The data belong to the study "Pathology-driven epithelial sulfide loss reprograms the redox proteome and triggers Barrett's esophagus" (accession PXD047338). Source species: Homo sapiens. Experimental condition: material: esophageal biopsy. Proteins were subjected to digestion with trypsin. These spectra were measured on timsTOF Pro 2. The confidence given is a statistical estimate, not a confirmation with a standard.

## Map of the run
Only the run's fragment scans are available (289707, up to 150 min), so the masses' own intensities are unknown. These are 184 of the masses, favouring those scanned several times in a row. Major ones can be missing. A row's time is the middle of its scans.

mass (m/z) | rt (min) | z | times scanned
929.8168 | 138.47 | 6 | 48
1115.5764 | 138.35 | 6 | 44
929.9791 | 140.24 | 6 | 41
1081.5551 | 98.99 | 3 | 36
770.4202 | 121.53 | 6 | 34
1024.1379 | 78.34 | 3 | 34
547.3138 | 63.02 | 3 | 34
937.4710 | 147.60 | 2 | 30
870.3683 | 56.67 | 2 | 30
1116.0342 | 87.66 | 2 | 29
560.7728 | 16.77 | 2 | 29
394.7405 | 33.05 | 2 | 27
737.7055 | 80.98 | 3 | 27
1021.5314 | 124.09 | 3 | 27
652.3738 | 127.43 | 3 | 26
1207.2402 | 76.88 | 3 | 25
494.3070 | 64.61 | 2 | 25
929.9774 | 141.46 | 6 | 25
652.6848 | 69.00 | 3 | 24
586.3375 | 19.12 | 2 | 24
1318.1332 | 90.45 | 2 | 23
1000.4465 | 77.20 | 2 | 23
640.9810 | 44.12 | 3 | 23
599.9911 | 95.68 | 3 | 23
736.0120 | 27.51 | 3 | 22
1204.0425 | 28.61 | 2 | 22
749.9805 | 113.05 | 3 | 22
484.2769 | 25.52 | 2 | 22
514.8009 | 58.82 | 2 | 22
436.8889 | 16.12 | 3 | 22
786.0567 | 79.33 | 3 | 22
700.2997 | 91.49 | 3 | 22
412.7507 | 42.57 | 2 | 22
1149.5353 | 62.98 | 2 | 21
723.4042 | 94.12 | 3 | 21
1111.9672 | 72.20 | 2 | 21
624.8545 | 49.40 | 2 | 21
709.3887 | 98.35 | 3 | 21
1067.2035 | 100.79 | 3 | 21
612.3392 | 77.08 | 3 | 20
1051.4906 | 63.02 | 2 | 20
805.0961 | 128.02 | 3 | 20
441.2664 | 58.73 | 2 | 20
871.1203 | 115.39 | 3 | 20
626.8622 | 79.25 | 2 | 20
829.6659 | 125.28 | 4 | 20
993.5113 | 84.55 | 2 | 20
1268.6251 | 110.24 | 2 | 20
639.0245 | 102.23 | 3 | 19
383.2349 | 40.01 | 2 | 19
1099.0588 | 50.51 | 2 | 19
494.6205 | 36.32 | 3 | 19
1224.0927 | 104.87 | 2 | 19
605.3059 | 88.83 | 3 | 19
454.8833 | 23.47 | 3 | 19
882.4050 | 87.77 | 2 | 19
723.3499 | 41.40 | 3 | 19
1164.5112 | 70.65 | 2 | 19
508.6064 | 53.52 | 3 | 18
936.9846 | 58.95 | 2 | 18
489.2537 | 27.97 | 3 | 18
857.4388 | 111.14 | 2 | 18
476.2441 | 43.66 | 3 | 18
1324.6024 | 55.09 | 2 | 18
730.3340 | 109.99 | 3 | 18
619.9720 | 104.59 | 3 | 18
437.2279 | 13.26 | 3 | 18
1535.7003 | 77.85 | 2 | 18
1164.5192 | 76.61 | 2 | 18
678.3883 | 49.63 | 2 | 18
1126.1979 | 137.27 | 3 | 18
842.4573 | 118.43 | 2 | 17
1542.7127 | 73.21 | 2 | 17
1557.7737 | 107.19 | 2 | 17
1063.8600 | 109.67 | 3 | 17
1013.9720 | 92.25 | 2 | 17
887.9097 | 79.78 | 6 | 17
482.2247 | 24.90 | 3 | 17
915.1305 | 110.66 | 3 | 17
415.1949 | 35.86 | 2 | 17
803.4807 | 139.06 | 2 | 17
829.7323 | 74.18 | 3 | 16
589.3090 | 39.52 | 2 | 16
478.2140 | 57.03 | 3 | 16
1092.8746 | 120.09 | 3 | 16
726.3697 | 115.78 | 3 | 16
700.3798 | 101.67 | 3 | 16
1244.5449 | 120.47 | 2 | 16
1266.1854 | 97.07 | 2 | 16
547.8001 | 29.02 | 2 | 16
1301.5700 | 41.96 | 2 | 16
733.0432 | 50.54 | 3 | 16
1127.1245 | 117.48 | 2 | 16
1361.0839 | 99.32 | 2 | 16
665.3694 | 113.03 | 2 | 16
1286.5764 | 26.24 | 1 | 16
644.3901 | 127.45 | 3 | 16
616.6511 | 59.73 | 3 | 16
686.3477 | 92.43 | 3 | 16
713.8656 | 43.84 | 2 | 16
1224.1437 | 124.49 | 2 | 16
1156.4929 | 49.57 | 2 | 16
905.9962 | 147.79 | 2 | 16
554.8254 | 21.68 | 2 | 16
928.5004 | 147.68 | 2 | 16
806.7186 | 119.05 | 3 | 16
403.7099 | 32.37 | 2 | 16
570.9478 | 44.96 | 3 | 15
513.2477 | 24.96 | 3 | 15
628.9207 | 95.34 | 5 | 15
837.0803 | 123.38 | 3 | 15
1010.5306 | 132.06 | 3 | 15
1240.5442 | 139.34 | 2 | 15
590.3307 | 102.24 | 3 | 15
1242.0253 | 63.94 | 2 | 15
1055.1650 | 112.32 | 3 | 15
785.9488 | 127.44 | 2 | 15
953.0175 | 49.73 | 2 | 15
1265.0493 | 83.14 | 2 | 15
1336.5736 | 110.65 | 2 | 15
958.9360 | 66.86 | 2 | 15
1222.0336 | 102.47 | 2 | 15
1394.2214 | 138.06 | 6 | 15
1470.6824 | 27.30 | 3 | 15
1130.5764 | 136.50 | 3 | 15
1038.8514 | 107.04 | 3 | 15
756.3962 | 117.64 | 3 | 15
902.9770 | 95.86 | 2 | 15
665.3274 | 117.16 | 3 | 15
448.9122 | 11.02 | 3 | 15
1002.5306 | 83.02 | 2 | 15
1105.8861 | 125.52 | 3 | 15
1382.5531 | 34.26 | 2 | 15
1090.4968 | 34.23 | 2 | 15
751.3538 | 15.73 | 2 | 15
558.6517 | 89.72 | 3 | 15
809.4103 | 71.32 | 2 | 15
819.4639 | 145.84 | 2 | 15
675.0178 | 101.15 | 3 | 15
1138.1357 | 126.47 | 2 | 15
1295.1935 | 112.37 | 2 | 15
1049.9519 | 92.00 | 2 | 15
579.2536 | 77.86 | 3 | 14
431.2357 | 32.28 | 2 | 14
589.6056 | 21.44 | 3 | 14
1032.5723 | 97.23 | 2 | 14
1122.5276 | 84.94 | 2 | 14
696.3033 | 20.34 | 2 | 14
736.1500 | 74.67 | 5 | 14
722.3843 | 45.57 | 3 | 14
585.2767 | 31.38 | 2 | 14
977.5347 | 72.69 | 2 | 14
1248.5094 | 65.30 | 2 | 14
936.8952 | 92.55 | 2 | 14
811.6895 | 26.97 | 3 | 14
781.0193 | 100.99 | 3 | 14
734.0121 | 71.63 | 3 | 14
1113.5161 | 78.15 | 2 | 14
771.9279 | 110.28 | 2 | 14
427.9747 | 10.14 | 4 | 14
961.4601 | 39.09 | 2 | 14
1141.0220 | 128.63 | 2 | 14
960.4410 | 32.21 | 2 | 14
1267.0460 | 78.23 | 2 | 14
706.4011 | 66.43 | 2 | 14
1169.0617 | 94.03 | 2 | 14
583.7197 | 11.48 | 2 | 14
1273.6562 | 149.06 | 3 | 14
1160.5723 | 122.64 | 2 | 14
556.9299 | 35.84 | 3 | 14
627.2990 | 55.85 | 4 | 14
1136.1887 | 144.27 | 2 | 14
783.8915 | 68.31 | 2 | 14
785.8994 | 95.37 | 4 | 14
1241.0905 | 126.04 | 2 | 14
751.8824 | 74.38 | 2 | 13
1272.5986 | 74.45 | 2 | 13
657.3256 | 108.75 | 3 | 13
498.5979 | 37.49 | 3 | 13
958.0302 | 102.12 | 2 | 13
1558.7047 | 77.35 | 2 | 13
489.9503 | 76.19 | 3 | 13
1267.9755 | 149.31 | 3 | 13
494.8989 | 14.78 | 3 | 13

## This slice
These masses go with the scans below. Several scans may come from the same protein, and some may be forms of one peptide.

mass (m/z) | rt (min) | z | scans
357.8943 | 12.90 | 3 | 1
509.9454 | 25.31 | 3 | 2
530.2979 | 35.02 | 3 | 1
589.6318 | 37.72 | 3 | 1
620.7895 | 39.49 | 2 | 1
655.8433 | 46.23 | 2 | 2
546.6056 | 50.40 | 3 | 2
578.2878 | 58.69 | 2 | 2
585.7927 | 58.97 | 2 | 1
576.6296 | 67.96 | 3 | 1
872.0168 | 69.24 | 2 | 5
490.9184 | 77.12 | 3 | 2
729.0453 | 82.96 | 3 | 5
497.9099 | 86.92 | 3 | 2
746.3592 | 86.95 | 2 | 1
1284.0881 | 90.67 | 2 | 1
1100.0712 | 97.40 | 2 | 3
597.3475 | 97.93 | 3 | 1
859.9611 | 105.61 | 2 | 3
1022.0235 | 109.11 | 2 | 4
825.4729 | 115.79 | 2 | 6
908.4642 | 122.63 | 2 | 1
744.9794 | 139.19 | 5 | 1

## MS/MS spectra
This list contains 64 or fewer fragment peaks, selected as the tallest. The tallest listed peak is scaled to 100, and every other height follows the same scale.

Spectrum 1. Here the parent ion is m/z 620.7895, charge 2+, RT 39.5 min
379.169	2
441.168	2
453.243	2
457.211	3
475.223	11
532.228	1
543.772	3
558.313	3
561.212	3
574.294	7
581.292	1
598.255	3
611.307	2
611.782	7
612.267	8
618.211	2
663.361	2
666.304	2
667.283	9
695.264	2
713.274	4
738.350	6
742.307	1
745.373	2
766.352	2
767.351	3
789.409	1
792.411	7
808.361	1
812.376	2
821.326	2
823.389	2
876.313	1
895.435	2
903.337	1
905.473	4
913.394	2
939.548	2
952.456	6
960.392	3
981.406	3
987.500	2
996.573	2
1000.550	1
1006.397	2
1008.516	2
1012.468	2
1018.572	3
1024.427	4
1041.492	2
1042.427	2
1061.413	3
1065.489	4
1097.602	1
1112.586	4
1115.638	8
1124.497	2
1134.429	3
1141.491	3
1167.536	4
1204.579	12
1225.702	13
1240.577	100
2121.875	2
Fragment annotation:
475.223 → y4
667.283 → b6
612.267 → parent-NH3++
574.294 → y5
611.782 → parent-H2O++
1024.427 → y9-H2O
713.274 → y6
1141.491 → y10
457.211 → y4-H2O
913.394 → y8
1042.427 → y9
695.264 → y6-H2O
1124.497 → y10-NH3
823.389 → b8
766.352 → b7
808.361 → y7-H2O
Call: VVESLDVGQDR with an aluminium ion in place of three protons (+23.958 Da) (unlocalised), 0.90
Source protein: Collagen alpha-3(VI) chain (COL6A3, P12111)

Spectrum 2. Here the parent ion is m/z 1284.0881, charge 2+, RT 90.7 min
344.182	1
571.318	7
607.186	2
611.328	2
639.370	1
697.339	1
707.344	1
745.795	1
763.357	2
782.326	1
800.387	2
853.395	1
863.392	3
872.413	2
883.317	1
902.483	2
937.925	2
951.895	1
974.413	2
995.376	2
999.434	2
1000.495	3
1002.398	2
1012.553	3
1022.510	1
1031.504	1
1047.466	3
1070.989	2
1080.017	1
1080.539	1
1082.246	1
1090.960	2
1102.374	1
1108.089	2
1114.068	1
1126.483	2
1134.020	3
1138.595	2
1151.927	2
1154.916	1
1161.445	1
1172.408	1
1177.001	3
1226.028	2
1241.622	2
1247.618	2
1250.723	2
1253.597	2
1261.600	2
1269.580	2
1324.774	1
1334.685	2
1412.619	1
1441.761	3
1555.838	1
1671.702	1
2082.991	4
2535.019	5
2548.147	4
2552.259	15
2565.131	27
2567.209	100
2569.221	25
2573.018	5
Fragment annotation:
2567.209 → parent
571.318 → y5
1441.761 → y13
1241.622 → y11
1126.483 → b10
995.376 → b9-H2O
Call: DSSSM(+15.99)M(+15.99)QTLLTVTQNVEVPETPK, 0.60
Source protein: Melanoma-associated antigen D2 (MAGED2, Q9UNF1), if the peptide is right

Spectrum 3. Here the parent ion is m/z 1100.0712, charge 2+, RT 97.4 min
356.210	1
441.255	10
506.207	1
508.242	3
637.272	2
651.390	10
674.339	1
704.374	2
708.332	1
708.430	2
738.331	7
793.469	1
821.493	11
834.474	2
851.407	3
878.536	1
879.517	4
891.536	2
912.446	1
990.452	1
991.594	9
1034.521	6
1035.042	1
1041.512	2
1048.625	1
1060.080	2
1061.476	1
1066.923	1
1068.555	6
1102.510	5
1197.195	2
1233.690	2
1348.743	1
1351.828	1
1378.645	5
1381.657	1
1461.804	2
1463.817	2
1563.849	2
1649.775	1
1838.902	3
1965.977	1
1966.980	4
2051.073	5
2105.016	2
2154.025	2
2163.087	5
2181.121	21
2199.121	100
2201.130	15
Fragment annotation:
2199.121 → parent
821.493 → b9
651.390 → b7
441.255 → b5
991.594 → b11
738.331 → y6
1034.521 → b21++
1378.645 → y13
1966.980 → b20
851.407 → y7
508.242 → y4
1838.902 → b19
637.272 → y5
1233.690 → b14
1461.804 → b16
1048.625 → b12
1348.743 → b15
Call: RGGAVPIGIGIGNADITEM(+15.99)QTI, 0.99
Source protein: Collagen alpha-3(VI) chain (COL6A3, P12111)

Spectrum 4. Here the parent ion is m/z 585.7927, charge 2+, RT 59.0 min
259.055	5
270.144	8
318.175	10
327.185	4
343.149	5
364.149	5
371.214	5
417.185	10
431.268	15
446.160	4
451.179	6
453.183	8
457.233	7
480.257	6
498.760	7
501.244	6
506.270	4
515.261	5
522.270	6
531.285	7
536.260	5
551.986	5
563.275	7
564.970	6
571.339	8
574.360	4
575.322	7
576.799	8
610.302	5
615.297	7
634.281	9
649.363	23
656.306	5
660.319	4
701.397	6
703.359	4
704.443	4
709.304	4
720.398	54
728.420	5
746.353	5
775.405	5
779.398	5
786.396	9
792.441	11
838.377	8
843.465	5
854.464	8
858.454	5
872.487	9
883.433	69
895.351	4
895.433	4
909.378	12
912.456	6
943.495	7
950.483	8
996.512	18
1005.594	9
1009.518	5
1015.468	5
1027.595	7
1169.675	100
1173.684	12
Fragment annotation:
883.433 → y8
720.398 → y7
649.363 → y6
996.512 → y9
318.175 → y3
270.144 → b3-H2O
498.760 → y9++
451.179 → b4
364.149 → int SIM(+31.99)
Call: SSIM(+31.99)AFAIGNK, 0.90
Source protein: Collagen alpha-3(VI) chain (COL6A3, P12111)

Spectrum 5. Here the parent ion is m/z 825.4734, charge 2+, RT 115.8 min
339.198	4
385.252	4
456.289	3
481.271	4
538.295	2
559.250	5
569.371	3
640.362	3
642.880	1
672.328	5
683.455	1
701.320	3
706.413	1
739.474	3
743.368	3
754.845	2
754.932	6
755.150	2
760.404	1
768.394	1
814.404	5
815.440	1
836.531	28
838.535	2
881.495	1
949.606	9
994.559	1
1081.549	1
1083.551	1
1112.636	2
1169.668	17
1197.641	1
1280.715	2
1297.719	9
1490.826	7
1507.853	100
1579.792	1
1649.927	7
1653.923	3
Fragment annotation:
1507.853 → y14
836.531 → y8
1169.668 → y11
1297.719 → y12
949.606 → y9
1649.927 → parent
1490.826 → y14-NH3
814.404 → b8
672.328 → int PLQGM(+31.99)L
559.250 → int PLQGM(+31.99)
481.271 → b5
385.252 → y3
339.198 → int PLQ
456.289 → y4
569.371 → y5
701.320 → b7
739.474 → y7
538.295 → b6
1112.636 → y10
1081.549 → b11
Call: AAPLQGM(+31.99)LPGLLAPLR, 0.90
Source protein: Collagen alpha-3(VI) chain (COL6A3, P12111)

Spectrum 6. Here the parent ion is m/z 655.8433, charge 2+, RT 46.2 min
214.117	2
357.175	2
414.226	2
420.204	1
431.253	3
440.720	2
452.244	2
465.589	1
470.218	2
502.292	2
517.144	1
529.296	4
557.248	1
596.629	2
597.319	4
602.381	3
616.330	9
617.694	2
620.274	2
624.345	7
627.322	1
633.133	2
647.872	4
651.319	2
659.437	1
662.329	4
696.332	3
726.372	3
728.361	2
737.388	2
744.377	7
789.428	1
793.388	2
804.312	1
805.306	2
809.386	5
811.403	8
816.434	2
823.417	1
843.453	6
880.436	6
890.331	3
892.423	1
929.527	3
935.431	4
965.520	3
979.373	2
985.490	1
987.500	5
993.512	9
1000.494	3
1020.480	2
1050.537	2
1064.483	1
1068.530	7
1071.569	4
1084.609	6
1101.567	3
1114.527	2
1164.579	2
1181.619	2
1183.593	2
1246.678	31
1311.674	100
Fragment annotation:
993.512 → b9
880.436 → b8
809.386 → b7
662.329 → b6
965.520 → a9
431.253 → y4
1164.579 → b11
816.434 → b8-CH4SO
1050.537 → b10
502.292 → y5
440.720 → b8++
Call: RSSIM(+15.99)AFAIGNK, 0.90
Source protein: Collagen alpha-3(VI) chain (COL6A3, P12111)

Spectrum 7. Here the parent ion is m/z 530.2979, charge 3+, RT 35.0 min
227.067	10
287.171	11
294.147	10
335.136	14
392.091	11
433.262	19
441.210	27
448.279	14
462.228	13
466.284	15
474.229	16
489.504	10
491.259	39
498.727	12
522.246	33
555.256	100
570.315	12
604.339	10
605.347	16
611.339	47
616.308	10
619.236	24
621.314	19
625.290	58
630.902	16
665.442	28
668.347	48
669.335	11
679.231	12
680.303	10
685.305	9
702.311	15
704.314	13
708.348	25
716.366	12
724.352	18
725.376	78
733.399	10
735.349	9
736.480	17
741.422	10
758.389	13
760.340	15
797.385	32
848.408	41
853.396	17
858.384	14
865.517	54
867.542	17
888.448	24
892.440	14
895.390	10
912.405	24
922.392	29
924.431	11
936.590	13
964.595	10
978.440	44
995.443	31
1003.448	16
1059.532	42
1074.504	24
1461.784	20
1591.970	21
Fragment annotation:
625.290 → y5
865.517 → b8
978.440 → y9-NH3
665.442 → b6
433.262 → b8++
724.352 → y6
736.480 → b7
853.396 → y7
462.228 → y4
936.590 → a9
924.431 → y8
964.595 → b9
Call: KLRPVAAEVYGTER, 0.85
Source protein: Lactotransferrin (LTF, P02788)

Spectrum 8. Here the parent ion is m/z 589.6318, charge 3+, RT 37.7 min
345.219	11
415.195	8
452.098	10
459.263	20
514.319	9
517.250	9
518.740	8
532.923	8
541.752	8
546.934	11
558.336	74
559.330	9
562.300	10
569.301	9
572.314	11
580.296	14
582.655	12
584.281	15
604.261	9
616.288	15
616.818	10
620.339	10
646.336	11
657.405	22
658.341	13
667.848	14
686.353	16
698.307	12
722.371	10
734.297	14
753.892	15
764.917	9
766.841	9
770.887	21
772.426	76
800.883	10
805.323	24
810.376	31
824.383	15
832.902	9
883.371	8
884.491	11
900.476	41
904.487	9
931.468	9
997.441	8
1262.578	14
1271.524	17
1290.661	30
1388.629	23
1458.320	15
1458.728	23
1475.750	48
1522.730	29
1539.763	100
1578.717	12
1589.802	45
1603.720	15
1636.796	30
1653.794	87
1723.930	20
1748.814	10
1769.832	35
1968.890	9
Fragment annotation:
1539.763 → y13
1653.794 → y14
772.426 → y7
558.336 → y5
1475.750 → y13-CH4SO
1589.802 → y14-CH4SO
900.476 → y8
1636.796 → y14-NH3
1522.730 → y13-NH3
657.405 → y6
459.263 → y4
345.219 → y3
Call: LNSYM(+15.99)NKQDVVNAVR, 0.99
Source protein: Collagen alpha-3(VI) chain (COL6A3, P12111)

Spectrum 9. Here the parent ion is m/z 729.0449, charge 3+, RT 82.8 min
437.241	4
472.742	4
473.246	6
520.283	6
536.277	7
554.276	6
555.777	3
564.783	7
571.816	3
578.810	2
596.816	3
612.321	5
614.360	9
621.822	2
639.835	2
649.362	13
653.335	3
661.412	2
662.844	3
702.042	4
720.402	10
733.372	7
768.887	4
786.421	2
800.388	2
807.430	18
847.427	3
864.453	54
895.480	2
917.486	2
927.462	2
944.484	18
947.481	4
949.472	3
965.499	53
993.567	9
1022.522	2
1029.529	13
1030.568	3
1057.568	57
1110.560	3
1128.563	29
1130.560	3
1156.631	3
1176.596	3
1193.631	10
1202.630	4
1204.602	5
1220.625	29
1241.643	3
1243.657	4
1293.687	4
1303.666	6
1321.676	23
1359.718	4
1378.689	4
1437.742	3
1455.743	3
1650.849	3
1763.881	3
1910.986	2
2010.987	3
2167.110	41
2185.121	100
Fragment annotation:
2185.121 → parent
1057.568 → b10
864.453 → y8
965.499 → y9
1220.625 → b11
1128.563 → y10
1321.676 → b12
807.430 → y7
944.484 → b9
649.362 → y5
720.402 → y6
993.567 → b10-CH4SO
614.360 → b5
564.783 → y10++
733.372 → b14++
536.277 → y4
520.283 → b10-H2O++
1303.666 → b12-H2O
612.321 → y11-H2O++
472.742 → b9++
1378.689 → b13
947.481 → y9-H2O
1202.630 → b11-H2O
1293.687 → a12
768.887 → b15++
1241.643 → y11
847.427 → y8-NH3
2010.987 → b19
1110.560 → y10-H2O
1156.631 → b11-CH4SO
555.777 → y10-H2O++
1763.881 → y17-H2O
927.462 → b9-NH3
786.421 → b7
Call: KM(+15.99)KPLDGSALYTGSALDFVR, 0.99
Source protein: Collagen alpha-3(VI) chain (COL6A3, P12111)

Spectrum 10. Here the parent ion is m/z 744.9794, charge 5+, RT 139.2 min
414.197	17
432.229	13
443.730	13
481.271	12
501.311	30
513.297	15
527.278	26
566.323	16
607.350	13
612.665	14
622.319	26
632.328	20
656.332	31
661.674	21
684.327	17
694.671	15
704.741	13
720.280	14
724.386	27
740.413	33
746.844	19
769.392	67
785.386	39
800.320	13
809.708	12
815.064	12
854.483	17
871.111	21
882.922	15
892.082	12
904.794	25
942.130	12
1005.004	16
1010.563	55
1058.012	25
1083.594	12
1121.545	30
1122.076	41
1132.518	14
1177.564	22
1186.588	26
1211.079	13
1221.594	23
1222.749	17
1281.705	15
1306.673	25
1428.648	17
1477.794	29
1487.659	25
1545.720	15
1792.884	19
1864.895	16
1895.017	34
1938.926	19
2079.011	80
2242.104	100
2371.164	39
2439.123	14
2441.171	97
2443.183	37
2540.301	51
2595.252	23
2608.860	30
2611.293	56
Fragment annotation:
2242.104 → y18
2441.171 → y20
2079.011 → y17
2611.293 → y22
1010.563 → b9
2540.301 → y21
656.332 → b6
1121.545 → y18++
501.311 → y4
871.111 → y22+++
414.197 → int IGQD
1083.594 → b20-H2O++
Call: LEIGQDLIQVAVAQYADTVRPEFYFNTHPTKR as its M+1 isotope, 0.40; LEIGQDLIQVAVAQ(+0.98)YADTVRPEFYFNTHPTKR, 0.25; LEIGQDLIQ(+0.98)VAVAQYADTVRPEFYFNTHPTKR, 0.15; LEIGQDLIQVAVAQYADTVRPEFYFN(+0.98)THPTKR, 0.05
Source protein: Collagen alpha-3(VI) chain (COL6A3, P12111)

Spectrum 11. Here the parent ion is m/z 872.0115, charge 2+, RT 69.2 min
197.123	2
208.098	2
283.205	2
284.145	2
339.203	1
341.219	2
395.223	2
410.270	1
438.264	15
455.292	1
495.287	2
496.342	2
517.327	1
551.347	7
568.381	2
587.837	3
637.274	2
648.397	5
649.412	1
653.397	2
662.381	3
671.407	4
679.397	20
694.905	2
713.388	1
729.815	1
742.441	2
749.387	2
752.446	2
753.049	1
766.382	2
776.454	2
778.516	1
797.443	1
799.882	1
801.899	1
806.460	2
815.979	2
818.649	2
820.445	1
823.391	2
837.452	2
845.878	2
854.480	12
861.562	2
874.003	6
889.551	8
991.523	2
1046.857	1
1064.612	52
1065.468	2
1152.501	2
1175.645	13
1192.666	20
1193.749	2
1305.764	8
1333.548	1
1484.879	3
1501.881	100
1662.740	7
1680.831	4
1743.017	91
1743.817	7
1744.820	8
Fragment annotation:
1501.881 → y15
1743.017 → parent
1064.612 → y11
679.397 → b6
1192.666 → y12
438.264 → b4
1175.645 → y12-NH3
854.480 → y9
889.551 → b8
1305.764 → y13
551.347 → b5
1484.879 → y15-NH3
587.837 → y12-H2O++
662.381 → b6-NH3
837.452 → y9-NH3
653.397 → y13++
806.460 → y16-H2O++
341.219 → int VLQ
776.454 → b7
742.441 → y15-H2O++
339.203 → b3
Call: LQPVLQPLPSPGVGGKR, 0.90
Source protein: Collagen alpha-3(VI) chain (COL6A3, P12111)

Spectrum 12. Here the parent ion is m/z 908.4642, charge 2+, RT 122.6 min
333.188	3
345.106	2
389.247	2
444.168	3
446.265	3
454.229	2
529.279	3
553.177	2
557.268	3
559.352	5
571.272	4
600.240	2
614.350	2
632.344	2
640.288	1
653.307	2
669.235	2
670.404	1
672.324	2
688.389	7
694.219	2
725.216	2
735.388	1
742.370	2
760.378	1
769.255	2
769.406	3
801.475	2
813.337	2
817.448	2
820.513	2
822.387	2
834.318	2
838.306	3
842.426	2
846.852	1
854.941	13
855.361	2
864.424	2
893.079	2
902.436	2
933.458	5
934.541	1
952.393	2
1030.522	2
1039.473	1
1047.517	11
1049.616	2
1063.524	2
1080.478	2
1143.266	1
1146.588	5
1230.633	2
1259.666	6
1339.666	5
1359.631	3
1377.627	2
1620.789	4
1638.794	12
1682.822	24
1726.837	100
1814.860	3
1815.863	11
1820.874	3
Fragment annotation:
1047.517 → y8
1259.666 → y10
1146.588 → y9
769.406 → b7
444.168 → b4
653.307 → b6-NH3
389.247 → y3
632.344 → y5
735.388 → y12-H2O++
Call: VNDDIIVNW(+15.99)VNETLR, 0.40
Source protein: Plastin-2 (LCP1, P13796), if the peptide is right

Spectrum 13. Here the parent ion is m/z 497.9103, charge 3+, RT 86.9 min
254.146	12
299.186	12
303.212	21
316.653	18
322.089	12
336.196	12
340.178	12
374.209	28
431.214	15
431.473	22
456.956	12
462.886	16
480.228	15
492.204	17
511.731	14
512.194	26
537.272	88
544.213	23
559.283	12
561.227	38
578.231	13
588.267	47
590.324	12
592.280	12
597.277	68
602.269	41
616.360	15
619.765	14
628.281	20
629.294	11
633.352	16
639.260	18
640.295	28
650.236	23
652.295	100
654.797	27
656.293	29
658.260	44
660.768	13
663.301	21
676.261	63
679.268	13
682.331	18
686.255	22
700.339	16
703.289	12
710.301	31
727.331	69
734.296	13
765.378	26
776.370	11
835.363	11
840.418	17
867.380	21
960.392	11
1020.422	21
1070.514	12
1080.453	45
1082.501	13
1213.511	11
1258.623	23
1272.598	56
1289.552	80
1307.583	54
Fragment annotation: none made
Call: not identified

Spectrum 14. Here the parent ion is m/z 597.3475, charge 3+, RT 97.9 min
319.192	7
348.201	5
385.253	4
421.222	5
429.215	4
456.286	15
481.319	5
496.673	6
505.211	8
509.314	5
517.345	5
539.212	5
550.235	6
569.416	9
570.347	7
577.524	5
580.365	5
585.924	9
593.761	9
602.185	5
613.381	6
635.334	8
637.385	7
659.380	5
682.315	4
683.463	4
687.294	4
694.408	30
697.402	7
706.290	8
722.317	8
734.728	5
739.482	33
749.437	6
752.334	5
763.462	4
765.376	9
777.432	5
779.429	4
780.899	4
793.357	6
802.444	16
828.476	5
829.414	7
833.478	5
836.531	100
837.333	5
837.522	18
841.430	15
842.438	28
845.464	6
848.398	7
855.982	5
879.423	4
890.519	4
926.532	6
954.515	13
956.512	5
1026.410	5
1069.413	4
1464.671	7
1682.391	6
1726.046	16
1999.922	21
Against scan 5, this peptide measures about 140.09 Da heavier. Recurring here: that scan's y3, y4, y7 and y8.
Fragment annotation:
836.531 → y8
739.482 → y7
694.408 → b7
456.286 → y4
841.430 → b8
954.515 → b9
319.192 → b6++
637.385 → b6
659.380 → b13-NH3++
509.314 → b5
777.432 → b8-CH4SO
481.319 → a5
421.222 → b8++
890.519 → b9-CH4SO
385.253 → y3
Call: RAAPLQGM(+15.99)LPGLLAPLR, 0.99
Source protein: Collagen alpha-3(VI) chain (COL6A3, P12111)

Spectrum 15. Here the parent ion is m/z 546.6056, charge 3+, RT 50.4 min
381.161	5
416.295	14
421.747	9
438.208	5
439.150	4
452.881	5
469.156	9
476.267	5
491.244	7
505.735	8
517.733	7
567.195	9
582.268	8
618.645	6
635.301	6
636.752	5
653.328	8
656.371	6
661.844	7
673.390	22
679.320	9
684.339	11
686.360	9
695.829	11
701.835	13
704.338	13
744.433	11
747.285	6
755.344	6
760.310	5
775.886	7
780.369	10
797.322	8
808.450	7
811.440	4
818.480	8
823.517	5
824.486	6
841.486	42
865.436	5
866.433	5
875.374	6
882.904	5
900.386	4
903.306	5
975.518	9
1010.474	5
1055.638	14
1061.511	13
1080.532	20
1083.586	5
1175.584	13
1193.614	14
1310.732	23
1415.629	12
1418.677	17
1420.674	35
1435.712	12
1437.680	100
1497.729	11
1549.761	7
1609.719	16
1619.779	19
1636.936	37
Fragment annotation:
1437.680 → y12
841.486 → y7
1420.674 → y12-NH3
673.390 → y5
416.295 → y3
744.433 → y6
469.156 → b4
653.328 → y11-NH3++
797.322 → b7
661.844 → y11++
775.886 → y13++
656.371 → y5-NH3
476.267 → y8-H2O++
Call: SLDEISQPAQELKR and an aluminium ion in place of three protons (+23.958 Da), position not fixed by the fragments, 0.90
Source protein: Collagen alpha-3(VI) chain (COL6A3, P12111)

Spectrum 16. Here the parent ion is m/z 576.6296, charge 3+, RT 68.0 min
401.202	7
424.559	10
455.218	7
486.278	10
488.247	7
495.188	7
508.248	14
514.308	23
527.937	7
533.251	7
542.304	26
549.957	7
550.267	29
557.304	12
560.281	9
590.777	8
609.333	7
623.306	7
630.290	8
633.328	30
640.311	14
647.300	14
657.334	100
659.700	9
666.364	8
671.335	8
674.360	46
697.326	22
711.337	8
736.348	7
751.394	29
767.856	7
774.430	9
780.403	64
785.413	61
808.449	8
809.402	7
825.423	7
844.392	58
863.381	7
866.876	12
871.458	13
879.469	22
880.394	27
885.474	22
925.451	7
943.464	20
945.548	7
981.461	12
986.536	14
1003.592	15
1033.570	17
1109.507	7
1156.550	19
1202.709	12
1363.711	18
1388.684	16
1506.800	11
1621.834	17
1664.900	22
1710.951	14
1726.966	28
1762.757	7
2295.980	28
Fragment annotation:
657.334 → b6
780.403 → y6-CH4SO
785.413 → b7
844.392 → y6
633.328 → y5-CH4SO
550.267 → y4
542.304 → b5
514.308 → a5
697.326 → y5
879.469 → y7-CH4SO
943.464 → y7
640.311 → b6-NH3
925.451 → y7-H2O
Call: TRANVDKVFFDLM(+15.99)R, 0.90
Source protein: Ras-related protein Ral-B (RALB, P11234) (or a close relative)

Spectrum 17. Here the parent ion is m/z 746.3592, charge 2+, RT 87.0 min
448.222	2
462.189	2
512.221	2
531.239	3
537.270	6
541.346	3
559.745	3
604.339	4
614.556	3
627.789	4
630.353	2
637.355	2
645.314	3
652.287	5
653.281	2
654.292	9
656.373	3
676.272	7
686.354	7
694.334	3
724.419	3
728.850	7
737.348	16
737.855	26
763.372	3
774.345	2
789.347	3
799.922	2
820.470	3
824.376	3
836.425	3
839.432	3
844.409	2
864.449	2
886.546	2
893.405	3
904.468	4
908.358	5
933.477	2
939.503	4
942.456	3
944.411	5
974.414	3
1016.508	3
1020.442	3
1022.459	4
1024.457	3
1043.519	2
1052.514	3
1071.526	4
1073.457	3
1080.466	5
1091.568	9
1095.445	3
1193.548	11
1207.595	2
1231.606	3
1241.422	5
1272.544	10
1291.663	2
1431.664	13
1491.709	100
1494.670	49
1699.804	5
Fragment annotation:
1491.709 → parent
737.855 → parent-NH3++
737.348 → parent-H2O++
1193.548 → y10
654.292 → y11++
676.272 → y5
686.354 → b7-NH3
537.270 → y4
1080.466 → y9
789.347 → y6
512.221 → y8++
Call: ALNLGYALDYAQR + an aluminium ion in place of three protons (+23.958 Da) (site open), 0.75
Source protein: Collagen alpha-3(VI) chain (COL6A3, P12111), if the peptide is right

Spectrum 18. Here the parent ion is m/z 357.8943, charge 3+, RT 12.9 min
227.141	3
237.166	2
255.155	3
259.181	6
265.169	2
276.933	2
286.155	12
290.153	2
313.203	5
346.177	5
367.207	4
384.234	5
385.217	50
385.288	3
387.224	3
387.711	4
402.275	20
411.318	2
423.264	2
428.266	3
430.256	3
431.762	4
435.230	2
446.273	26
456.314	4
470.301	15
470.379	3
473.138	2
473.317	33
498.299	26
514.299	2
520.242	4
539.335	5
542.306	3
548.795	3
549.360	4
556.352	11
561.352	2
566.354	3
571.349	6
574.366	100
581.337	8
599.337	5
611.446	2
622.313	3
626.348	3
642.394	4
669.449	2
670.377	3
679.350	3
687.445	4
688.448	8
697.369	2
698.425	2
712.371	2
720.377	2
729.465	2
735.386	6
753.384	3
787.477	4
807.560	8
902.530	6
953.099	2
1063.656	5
Fragment annotation:
574.366 → y5
385.217 → b3
473.317 → y4
498.299 → b4
402.275 → y3
286.155 → b2
556.352 → y5-H2O
581.337 → b5-H2O
571.349 → a5
599.337 → b5
642.394 → a6
687.445 → y6
367.207 → b3-H2O
670.377 → b6
237.166 → y4++
669.449 → y6-H2O
Call: REVITAVRK, 0.99
Source protein: Collagen alpha-3(VI) chain (COL6A3, P12111)

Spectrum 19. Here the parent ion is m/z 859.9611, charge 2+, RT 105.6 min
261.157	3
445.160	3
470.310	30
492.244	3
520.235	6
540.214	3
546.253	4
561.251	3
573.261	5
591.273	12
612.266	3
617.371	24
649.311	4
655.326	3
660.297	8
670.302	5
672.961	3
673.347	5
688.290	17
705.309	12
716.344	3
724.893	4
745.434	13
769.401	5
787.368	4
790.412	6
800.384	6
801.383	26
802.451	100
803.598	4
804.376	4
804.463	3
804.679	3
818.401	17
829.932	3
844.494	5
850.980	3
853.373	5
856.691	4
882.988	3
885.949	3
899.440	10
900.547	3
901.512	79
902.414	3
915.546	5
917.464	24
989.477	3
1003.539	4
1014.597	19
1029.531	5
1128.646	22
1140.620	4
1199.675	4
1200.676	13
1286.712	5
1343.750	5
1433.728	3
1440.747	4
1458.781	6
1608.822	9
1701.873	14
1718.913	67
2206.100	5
Fragment annotation:
802.451 → y7
901.512 → y8
1718.913 → parent
470.310 → y4
801.383 → b8-NH3
917.464 → b9
617.371 → y5
1128.646 → y10
1014.597 → y9
688.290 → b7-NH3
818.401 → b8
745.434 → y6
705.309 → b7
591.273 → b6
899.440 → b9-H2O
800.384 → b8-H2O
520.235 → b5
1458.781 → y14
1343.750 → y13
1286.712 → y12
573.261 → b6-H2O
1199.675 → y11
1440.747 → y14-H2O
492.244 → a5
261.157 → b2
Call: LFDGSANLVGQFPVVR, 0.99
Source protein: Collagen alpha-3(VI) chain (COL6A3, P12111)

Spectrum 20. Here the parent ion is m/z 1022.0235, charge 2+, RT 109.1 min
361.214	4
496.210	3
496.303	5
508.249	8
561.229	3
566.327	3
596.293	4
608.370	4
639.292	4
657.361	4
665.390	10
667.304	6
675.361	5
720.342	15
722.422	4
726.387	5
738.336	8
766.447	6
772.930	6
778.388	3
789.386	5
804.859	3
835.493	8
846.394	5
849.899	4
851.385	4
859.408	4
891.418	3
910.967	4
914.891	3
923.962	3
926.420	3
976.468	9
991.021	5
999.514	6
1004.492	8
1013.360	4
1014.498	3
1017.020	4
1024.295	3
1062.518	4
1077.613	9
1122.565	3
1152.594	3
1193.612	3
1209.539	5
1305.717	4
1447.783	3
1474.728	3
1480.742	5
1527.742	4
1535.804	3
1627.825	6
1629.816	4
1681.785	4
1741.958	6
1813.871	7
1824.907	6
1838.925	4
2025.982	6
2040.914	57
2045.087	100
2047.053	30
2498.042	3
Against scan 3, this peptide measures about 156.10 Da lighter. Shared peaks include that scan's y4 and y6. Moved by the same mass: that scan's b9 to 665.390 (b8 here), b11 to 835.493 (b10 here), b14 to 1077.613 (b13 here), b16 to 1305.717 (b15 here).
Fragment annotation:
665.390 → b8
1077.613 → b13
835.493 → b10
508.249 → y4
738.336 → y6
1305.717 → b15
722.422 → b9
361.214 → y3
1474.728 → y14-NH3
1535.804 → b17
Call: GGAVPIGIGIGNADITEM(+15.99)QTI, 0.85
Source protein: Collagen alpha-3(VI) chain (COL6A3, P12111)

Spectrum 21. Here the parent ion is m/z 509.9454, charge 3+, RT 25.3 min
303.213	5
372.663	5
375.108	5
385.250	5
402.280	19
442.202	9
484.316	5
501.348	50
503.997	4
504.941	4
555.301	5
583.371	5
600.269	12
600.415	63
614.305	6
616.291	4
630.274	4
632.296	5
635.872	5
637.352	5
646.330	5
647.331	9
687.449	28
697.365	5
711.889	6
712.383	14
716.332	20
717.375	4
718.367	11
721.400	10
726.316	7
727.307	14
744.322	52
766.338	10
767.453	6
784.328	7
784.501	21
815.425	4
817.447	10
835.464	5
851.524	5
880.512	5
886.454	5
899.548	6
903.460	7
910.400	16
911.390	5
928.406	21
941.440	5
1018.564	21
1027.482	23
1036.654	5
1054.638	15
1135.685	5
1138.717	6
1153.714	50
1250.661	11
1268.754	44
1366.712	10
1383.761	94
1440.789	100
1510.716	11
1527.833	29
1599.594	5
Fragment annotation:
1440.789 → y13
1383.761 → y12
600.415 → y5
744.322 → b7
501.348 → y4
1153.714 → y10
1268.754 → y11
687.449 → y6
1027.482 → b10
928.406 → b9
784.501 → y7
716.332 → a7
402.280 → y3
910.400 → b9-H2O
1054.638 → y9
712.383 → y13-NH3++
727.307 → b7-NH3
1366.712 → y12-NH3
726.316 → b7-H2O
711.889 → y13-H2O++
385.250 → y3-NH3
484.316 → y4-NH3
911.390 → b9-NH3
1135.685 → y10-H2O
375.108 → b4
303.213 → y2
372.663 → b7++
630.274 → b6
Call: SGDDVRNPSVVVKR, 0.99
Source protein: Collagen alpha-3(VI) chain (COL6A3, P12111)

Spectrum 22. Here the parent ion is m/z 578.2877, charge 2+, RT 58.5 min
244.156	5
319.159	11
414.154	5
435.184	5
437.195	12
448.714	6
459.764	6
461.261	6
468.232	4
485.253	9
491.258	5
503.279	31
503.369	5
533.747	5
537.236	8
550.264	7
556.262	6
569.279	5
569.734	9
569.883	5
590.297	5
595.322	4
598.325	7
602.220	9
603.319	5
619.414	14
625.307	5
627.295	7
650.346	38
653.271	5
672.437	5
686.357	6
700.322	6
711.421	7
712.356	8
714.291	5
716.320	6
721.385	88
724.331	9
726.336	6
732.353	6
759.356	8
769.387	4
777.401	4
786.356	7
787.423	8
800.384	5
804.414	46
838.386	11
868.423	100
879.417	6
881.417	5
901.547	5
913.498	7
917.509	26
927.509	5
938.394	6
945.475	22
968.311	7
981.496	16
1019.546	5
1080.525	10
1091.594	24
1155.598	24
Relative to scan 4, this peptide measures about 15.01 Da lighter. Moved by the same mass, divided by the ion's charge: scan 4's y8 to 868.423, y9 to 981.496, y9++ to 491.258.
Fragment annotation:
868.423 → y8
721.385 → y7
804.414 → y8-CH4SO
650.346 → y6
503.279 → y5
917.509 → y9-CH4SO
981.496 → y9
319.159 → y3
724.331 → b7
569.279 → parent-H2O++
435.184 → b4
491.258 → y9++
Call: SSIM(+15.99)AFAIGN(+0.98)K, 0.98
Source protein: Collagen alpha-3(VI) chain (COL6A3, P12111)

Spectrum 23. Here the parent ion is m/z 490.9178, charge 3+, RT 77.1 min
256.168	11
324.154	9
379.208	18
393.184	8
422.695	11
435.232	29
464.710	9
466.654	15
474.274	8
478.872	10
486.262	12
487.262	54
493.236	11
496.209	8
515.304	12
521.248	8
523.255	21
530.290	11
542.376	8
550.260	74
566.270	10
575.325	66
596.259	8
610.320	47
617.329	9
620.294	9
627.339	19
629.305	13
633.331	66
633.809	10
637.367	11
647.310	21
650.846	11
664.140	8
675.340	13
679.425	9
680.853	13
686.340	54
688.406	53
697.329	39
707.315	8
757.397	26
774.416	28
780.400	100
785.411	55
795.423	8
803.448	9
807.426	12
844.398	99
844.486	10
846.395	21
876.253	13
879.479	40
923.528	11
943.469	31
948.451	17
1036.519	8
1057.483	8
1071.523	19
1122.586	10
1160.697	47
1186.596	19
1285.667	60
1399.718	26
Against scan 16, the neutral mass is about 257.14 Da lighter. Shared peaks include that scan's y4, y5, y6 and y7.
Fragment annotation:
780.400 → y6-CH4SO
844.398 → y6
550.260 → y4
633.331 → y5-CH4SO
1285.667 → y10
610.320 → b6-NH3
697.329 → y5
943.469 → y7
435.232 → y3
774.416 → b7
1399.718 → y11
757.397 → b7-NH3
523.255 → int FFDL
1186.596 → y9
627.339 → b6
1122.586 → y9-CH4SO
1036.519 → b9
Call: ANVDKVFFDLM(+15.99)R, 0.99
Source protein: Ras-related protein Ral-B (RALB, P11234) (or a close relative)

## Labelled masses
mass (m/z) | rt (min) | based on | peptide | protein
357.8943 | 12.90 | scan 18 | REVITAVRK | COL6A3
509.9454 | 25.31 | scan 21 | SGDDVRNPSVVVKR | COL6A3
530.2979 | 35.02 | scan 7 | KLRPVAAEVYGTER | LTF
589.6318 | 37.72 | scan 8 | LNSYM(+15.99)NKQDVVNAVR | COL6A3
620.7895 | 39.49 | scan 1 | VVESLDVGQDR plus an aluminium ion in place of three protons (+23.958 Da), site not determined | COL6A3
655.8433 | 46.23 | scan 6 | RSSIM(+15.99)AFAIGNK | COL6A3
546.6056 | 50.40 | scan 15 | SLDEISQPAQELKR with an aluminium ion in place of three protons (+23.958 Da) (unlocalised) | COL6A3
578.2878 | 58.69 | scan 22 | SSIM(+15.99)AFAIGN(+0.98)K | COL6A3
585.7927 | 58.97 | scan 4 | SSIM(+31.99)AFAIGNK | COL6A3
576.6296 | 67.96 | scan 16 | TRANVDKVFFDLM(+15.99)R | RALB (or a close relative)
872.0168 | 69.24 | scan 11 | LQPVLQPLPSPGVGGKR | COL6A3
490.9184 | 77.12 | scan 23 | ANVDKVFFDLM(+15.99)R | RALB (or a close relative)
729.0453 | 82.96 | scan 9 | KM(+15.99)KPLDGSALYTGSALDFVR | COL6A3
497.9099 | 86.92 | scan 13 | unassigned | -
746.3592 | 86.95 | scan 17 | ALNLGYALDYAQR with an aluminium ion in place of three protons (+23.958 Da); the site is not settled (uncertain) | COL6A3, if the peptide is right
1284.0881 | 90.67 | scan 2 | DSSSM(+15.99)M(+15.99)QTLLTVTQNVEVPETPK (uncertain) | MAGED2, if the peptide is right
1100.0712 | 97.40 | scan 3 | RGGAVPIGIGIGNADITEM(+15.99)QTI | COL6A3
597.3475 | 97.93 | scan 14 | RAAPLQGM(+15.99)LPGLLAPLR | COL6A3
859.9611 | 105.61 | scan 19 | LFDGSANLVGQFPVVR | COL6A3
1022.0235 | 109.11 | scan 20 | GGAVPIGIGIGNADITEM(+15.99)QTI | COL6A3
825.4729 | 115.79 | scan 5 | AAPLQGM(+31.99)LPGLLAPLR | COL6A3
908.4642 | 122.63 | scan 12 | VNDDIIVNW(+15.99)VNETLR (only a guess) | LCP1, if the peptide is right
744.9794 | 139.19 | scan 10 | LEIGQDLIQVAVAQYADTVRPEFYFNTHPTKR as its M+1 isotope (modification uncertain) | COL6A3

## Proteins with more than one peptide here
- Scans 1, 3, 4, 5, 6, 8, 9, 10, 11, 14, 15, 18, 19, 20, 21 and 22: 15 peptides of Collagen alpha-3(VI) chain (COL6A3, P12111). These scans cover residues 475-533, 561-585, 609-625, 841-856, 1054-1064, 1082-1096, 1144-1178 and 1216-1232 of its 3177 residues. Scan 17 may belong here too.
- Scans 16 and 23: 2 peptides of Ras-related protein Ral-B (RALB, P11234). These scans cover residues 161-174 of its 206 residues. Each could also come from a close relative.